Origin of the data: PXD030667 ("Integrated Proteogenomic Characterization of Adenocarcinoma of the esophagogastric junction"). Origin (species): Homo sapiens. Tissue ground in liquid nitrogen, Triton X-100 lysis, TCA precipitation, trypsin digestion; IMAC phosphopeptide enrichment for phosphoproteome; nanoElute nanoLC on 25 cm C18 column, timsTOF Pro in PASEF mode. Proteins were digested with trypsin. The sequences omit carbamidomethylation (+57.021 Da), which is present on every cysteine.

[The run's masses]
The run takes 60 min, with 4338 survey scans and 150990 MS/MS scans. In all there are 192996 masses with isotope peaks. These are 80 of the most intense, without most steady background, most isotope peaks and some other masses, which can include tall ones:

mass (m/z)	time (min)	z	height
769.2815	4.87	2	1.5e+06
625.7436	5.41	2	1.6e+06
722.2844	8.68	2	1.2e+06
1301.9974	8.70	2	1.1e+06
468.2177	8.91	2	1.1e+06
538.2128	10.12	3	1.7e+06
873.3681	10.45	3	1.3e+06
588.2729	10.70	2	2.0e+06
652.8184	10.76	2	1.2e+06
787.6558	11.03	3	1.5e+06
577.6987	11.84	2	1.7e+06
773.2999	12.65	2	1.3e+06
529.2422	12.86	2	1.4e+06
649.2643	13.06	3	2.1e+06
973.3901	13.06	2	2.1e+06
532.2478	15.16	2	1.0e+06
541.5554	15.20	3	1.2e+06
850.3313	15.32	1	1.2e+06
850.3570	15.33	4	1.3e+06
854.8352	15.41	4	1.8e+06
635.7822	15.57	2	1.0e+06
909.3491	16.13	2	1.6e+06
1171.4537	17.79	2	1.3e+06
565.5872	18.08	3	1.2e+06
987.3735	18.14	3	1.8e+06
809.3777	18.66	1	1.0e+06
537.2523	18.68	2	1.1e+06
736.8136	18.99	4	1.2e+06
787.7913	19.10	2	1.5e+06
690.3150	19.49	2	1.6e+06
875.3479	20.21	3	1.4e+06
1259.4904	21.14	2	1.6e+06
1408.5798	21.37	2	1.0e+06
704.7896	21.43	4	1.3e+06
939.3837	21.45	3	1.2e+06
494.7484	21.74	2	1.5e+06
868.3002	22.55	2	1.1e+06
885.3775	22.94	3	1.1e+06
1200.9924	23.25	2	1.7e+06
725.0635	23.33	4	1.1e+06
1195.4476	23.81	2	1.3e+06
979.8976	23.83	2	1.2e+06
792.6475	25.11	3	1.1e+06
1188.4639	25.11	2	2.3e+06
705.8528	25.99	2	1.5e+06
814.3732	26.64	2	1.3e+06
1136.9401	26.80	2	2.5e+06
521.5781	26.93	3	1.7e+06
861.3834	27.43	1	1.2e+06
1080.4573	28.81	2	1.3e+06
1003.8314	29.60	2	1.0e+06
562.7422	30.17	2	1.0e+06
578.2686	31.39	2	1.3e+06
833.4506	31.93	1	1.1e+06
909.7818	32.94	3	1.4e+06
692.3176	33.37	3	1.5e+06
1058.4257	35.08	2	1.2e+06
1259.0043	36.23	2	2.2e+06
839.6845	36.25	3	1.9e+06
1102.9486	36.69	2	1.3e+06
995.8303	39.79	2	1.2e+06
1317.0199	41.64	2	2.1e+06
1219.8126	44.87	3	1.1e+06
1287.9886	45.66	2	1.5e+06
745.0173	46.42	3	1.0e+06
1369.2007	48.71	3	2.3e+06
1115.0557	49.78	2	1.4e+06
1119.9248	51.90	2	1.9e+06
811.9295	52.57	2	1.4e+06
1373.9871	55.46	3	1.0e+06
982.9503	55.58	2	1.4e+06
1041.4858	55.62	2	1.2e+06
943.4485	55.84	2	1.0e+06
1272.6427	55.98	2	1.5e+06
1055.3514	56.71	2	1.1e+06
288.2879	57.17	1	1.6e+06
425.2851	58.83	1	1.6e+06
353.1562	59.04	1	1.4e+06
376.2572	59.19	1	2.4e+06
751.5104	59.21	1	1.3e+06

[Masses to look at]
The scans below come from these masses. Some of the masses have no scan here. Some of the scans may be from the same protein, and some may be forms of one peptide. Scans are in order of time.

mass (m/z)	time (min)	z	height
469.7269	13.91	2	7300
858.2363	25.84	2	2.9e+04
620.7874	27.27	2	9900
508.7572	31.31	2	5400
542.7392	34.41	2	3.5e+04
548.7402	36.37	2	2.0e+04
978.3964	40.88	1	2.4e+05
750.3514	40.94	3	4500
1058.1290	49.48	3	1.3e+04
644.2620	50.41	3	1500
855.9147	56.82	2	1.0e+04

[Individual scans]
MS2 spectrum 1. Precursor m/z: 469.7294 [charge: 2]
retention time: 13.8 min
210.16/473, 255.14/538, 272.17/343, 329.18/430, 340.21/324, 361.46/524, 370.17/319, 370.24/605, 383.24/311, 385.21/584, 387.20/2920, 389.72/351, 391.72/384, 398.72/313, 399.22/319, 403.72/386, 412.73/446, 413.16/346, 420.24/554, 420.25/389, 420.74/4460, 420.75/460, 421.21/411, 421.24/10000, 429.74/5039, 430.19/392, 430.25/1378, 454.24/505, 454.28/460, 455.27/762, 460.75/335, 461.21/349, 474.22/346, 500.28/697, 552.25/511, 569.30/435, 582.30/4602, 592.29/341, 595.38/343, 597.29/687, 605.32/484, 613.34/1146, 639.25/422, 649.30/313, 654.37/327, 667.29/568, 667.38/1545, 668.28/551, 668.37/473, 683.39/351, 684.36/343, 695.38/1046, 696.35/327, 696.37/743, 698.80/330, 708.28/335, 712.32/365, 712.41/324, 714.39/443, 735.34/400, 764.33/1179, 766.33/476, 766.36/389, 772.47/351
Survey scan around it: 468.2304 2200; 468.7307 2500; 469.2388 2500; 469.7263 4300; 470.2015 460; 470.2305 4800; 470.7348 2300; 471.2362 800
Leading candidate: unknown

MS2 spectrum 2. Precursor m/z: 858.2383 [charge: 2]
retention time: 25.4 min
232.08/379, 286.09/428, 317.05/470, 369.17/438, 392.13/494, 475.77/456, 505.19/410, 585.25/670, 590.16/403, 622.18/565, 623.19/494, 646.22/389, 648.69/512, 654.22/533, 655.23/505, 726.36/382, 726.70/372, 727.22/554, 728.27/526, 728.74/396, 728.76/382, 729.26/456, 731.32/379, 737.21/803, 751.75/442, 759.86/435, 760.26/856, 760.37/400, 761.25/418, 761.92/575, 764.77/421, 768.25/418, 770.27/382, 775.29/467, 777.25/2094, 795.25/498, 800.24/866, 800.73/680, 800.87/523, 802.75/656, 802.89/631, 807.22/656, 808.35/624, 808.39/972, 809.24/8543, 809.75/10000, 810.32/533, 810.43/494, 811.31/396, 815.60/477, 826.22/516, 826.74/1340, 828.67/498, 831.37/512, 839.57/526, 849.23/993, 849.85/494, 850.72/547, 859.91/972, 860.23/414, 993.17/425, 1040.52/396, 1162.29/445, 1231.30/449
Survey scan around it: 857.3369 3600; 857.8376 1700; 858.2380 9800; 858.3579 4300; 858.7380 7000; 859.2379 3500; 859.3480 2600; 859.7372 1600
Leading candidate: not identified

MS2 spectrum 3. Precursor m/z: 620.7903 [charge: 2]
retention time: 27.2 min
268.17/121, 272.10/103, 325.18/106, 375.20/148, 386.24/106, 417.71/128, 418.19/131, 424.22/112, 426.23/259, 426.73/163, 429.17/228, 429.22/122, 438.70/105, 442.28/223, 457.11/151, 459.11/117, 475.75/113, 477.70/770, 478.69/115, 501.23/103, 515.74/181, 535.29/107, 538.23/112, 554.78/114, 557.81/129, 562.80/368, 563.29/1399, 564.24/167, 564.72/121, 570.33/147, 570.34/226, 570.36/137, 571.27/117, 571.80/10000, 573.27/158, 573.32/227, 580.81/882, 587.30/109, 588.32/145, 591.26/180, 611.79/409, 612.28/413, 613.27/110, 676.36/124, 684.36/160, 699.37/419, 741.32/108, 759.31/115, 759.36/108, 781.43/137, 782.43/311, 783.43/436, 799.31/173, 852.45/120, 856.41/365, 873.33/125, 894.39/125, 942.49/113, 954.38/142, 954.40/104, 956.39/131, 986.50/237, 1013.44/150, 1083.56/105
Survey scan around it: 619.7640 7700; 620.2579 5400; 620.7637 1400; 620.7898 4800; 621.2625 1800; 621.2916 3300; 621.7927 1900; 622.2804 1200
Leading candidate: RAFS[Phospho]EQGPLR [99%]
Protein: Folliculin-interacting protein 1 (FNIP1, Q8TF40)
Peaks accounted for:
ion	m/z
y4	442.28
y5	570.33
y6	699.37
y8	1013.44
b6	799.31
y9-H3PO4	986.50
b5-H3PO4	573.27
precursor-H3PO4++	571.80
precursor-H2O++	611.79
precursor-NH3++	612.28
internal GPL	268.17

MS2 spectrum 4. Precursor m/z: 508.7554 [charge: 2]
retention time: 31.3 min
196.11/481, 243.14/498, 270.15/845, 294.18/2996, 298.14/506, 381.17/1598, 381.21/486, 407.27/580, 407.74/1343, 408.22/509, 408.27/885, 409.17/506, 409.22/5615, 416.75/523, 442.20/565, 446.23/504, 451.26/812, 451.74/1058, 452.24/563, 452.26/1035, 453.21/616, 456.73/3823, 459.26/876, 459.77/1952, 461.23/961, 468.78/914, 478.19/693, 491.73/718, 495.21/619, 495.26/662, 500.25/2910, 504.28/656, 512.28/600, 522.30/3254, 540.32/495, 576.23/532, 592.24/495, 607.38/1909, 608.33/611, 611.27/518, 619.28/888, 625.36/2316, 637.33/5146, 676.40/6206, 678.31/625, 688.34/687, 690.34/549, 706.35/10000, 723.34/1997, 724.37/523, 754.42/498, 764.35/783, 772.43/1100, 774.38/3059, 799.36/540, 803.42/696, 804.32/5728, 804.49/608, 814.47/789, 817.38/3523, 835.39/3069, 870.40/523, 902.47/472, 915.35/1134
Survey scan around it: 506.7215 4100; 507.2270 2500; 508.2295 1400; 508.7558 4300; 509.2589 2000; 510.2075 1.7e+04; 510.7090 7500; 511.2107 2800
Leading candidate: NKS[Phospho]SLLFK [95%]
Protein: Folliculin-interacting protein 1 (FNIP1, Q8TF40)
Peaks accounted for:
ion	m/z
y2	294.18
y3	407.27
y5	607.38
y6	774.38
y7	902.47
y7++	451.74
b2	243.14
b6	723.34
b7	870.40
y6-H3PO4	676.40
y7-H3PO4	804.49
b5-H3PO4	512.28
b5-H2O	592.24
b6-H3PO4	625.36
b7-H3PO4	772.43
precursor-H3PO4++	459.77
precursor-NH3++	500.25

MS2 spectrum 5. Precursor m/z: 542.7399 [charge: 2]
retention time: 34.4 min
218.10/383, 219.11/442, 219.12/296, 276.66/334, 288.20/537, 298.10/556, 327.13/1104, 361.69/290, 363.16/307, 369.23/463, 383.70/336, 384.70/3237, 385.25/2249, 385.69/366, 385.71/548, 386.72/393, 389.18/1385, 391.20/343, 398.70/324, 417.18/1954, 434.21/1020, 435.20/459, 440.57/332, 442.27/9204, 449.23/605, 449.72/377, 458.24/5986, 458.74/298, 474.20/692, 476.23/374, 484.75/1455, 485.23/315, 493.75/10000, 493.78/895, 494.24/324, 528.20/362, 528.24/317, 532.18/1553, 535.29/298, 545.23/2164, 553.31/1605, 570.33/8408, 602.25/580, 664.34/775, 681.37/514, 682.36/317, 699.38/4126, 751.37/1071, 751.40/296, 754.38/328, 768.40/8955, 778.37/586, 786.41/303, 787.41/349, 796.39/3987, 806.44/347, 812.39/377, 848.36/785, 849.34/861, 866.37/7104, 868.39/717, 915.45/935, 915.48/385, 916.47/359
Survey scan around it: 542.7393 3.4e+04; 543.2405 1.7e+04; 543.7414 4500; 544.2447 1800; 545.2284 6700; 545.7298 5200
Compared with scan 3, this peptide measures about 156.10 Da lighter. Shared peaks include scan 3's y4, y5 and y6.
Leading candidate: AFS[Phospho]EQGPLR [99%]
Protein: Folliculin-interacting protein 1 (FNIP1, Q8TF40)
Peaks accounted for:
ion	m/z
y2	288.20
y3	385.25
y4	442.27
y5	570.33
y6	699.38
y7	866.37
b2	219.12
y5-NH3	553.31
y6-H2O	681.37
y7-H3PO4	768.40
y7-H2O	848.36
y7-NH3	849.34
y7-H3PO4++	384.70
y8-H3PO4++	458.24
b4-H3PO4	417.18
b5-H3PO4	545.23
b6-H3PO4	602.25
b8-H3PO4	812.39
precursor-H3PO4++	493.75

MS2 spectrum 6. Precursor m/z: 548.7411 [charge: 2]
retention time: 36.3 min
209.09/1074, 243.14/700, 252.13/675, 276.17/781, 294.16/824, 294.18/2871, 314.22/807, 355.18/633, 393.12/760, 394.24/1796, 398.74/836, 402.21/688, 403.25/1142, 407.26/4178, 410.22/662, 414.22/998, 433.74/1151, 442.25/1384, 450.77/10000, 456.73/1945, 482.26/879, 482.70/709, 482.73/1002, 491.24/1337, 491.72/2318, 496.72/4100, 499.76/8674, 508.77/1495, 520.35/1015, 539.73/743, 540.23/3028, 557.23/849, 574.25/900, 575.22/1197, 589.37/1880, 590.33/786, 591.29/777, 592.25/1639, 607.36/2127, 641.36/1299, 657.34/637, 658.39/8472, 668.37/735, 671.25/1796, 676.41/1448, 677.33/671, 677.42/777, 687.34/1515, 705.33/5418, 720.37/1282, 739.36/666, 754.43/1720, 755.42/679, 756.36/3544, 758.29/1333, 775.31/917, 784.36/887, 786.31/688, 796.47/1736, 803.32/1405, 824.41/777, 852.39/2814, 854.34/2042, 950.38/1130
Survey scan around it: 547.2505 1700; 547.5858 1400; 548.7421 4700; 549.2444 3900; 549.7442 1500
Compared with scan 4, this peptide measures about 79.97 Da heavier. Recurring here: scan 4's b2, y2 and y3. Moved by the same mass, divided by the ion's charge: scan 4's b6 to 803.32, b7 to 950.38, y5 to 687.34, y6 to 854.34, y7++ to 491.72.
Leading candidate: NKS[Phospho]S[Phospho]LLFK [99%]
Protein: Folliculin-interacting protein 1 (FNIP1, Q8TF40)
Peaks accounted for:
ion	m/z
y2	294.18
y3	407.26
y4	520.35
y5	687.34
y6	854.34
y7++	491.72
b2	243.14
b6	803.32
b7	950.38
y2-H2O	276.17
y5-H3PO4	589.37
y6-H3PO4	756.36
b3-NH3	393.12
b5-H3PO4	592.25
b6-H3PO4	705.33
b7-H3PO4	852.39
a6	775.31
precursor-H3PO4++	499.76
precursor-NH3++	540.23

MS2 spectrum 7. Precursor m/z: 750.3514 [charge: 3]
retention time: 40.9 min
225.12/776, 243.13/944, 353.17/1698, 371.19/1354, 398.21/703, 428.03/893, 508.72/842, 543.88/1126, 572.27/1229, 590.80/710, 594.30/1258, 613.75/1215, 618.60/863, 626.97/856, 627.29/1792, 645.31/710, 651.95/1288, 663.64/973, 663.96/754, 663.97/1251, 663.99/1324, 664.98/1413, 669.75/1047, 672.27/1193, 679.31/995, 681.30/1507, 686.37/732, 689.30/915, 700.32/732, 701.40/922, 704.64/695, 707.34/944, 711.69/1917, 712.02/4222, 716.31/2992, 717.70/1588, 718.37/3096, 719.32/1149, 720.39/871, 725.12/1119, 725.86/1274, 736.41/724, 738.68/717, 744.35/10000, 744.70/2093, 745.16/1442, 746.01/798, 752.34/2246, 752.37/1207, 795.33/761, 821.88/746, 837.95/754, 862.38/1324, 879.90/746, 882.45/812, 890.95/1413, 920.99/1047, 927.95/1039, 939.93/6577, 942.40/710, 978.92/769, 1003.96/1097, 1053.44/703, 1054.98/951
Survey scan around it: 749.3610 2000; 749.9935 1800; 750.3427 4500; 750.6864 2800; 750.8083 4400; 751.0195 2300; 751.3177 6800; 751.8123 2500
Leading candidate: ELQPGS[Phospho]HIQSDKEIDAFVR [55%] / ELQPGSHIQS[Phospho]DKEIDAFVR [30%]
Protein: Choline dehydrogenase, mitochondrial (CHDH, Q8NE62)
Peaks accounted for (top candidate):
ion	m/z
y6	720.39
y16++	939.93
y17++	1003.96
y18+++	707.34
b2	243.13
b3	371.19
b8	942.40
b14++	821.88
y16-H3PO4++	890.95
b2-H2O	225.12
b3-H2O	353.17
b9-NH3	1053.44
precursor-H3PO4+++	717.70
precursor-H2O+++	744.35

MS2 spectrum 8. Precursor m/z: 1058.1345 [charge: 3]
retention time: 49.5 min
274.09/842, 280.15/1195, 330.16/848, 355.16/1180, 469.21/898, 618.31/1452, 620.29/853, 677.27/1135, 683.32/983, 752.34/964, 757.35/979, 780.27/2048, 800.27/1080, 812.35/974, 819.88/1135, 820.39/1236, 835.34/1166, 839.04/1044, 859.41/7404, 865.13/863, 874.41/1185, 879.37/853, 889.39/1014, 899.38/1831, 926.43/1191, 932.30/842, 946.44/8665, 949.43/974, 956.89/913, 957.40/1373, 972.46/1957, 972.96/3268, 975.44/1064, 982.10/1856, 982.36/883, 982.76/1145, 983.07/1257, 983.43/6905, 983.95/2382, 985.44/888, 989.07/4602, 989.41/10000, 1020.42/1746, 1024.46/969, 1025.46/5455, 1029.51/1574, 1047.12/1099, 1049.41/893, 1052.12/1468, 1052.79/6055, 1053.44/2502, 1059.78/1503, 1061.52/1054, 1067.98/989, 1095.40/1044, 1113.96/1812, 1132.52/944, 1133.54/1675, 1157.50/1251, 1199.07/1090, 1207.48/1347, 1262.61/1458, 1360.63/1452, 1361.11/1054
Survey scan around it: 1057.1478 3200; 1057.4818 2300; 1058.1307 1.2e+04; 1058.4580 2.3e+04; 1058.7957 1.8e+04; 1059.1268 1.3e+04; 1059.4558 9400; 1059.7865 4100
Leading candidate: unassigned

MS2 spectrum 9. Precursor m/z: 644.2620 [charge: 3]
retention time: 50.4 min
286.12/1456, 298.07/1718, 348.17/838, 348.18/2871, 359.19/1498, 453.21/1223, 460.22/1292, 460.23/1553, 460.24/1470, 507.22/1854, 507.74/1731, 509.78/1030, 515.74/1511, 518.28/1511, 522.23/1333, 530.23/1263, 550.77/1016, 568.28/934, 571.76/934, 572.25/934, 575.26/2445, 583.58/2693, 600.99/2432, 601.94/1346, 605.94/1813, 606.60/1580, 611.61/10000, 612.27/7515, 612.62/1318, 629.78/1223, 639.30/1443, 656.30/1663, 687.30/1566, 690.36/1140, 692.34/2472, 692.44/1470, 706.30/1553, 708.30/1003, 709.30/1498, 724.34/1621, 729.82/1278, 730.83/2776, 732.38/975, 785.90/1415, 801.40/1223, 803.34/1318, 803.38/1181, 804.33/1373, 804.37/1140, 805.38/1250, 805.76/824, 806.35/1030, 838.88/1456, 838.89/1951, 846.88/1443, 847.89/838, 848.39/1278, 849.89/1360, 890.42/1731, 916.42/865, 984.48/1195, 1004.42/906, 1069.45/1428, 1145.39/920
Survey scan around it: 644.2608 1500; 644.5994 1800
Leading candidate: S[Phospho]ASFFAVHSNPMDMPGR [85%] / SAS[Phospho]FFAVHSNPMDMPGR [15%]
Protein: Folliculin-interacting protein 1 (FNIP1, Q8TF40)
Peaks accounted for (top candidate):
ion	m/z
y4	460.23
y5	575.26
y6	706.30
y7	803.34
y9	1004.42
y12++	656.30
y13++	729.82
y14++	803.38
y15++	846.88
y11-NH3++	612.27
b5-H3PO4	522.23
b7-H3PO4	692.34
b9-H3PO4	916.42
b10-H3PO4++	515.74
b12-H3PO4++	629.78
b13-H3PO4++	687.30
precursor-H3PO4+++	611.61
internal MPG	286.12
internal ASFF	453.21

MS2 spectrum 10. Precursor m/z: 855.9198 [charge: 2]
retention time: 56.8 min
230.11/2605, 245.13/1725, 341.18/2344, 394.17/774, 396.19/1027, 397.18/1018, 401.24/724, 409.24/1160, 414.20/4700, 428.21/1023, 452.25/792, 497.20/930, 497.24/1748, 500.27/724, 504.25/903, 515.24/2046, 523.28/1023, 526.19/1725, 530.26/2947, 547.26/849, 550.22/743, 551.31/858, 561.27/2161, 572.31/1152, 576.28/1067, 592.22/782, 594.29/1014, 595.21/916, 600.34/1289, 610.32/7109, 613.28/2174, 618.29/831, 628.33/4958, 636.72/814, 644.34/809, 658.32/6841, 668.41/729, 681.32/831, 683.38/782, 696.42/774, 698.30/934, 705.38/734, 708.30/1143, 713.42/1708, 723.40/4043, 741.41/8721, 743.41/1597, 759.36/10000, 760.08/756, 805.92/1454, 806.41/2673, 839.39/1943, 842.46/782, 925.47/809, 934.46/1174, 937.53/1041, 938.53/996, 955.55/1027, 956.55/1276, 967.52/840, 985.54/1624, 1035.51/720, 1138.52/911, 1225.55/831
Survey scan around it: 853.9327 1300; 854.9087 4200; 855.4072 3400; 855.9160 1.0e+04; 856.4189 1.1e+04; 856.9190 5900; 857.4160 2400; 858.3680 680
Leading candidate: SASLS[Phospho]SLLITPFPSPN [40%] / SAS[Phospho]LSSLLITPFPSPN [30%] / S[Phospho]ASLSSLLITPFPSPN [25%]
Protein: Folliculin-interacting protein 1 (FNIP1, Q8TF40)
Peaks accounted for (top candidate):
ion	m/z
y2	230.11
y4	414.20
y5	561.27
y6	658.32
y7	759.36
y9	985.54
b5	526.19
b8	839.39
y4-H2O	396.19
y9-H2O	967.52
b4-H2O	341.18
b5-H3PO4	428.21
b6-H3PO4	515.24
b6-H2O	595.21
b7-H3PO4	628.33
b7-H2O	708.30
b8-H3PO4	741.41
b9-H2O	934.46
b10-H3PO4	955.55
b10-H2O	1035.51
internal PF	245.13

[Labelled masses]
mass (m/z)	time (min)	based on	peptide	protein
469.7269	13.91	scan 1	unknown	-
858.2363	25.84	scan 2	unknown	-
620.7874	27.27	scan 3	RAFS[Phospho]EQGPLR	FNIP1
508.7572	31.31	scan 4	NKS[Phospho]SLLFK	FNIP1
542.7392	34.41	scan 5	AFS[Phospho]EQGPLR	FNIP1
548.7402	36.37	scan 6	NKS[Phospho]S[Phospho]LLFK	FNIP1
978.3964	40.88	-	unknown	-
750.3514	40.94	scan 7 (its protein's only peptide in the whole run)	ELQPGS[Phospho]HIQSDKEIDAFVR (site uncertain)	CHDH (rests on one peptide)
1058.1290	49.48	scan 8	unknown	-
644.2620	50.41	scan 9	S[Phospho]ASFFAVHSNPMDMPGR (site uncertain)	FNIP1
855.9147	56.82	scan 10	SASLS[Phospho]SLLITPFPSPN (site uncertain)	FNIP1

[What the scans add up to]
- Scans 3, 4, 5, 6, 9 and 10: 5 peptides of Folliculin-interacting protein 1 (FNIP1, Q8TF40). These scans cover residues 217-226, 230-246, 259-274 and 591-598 of its 1166 residues.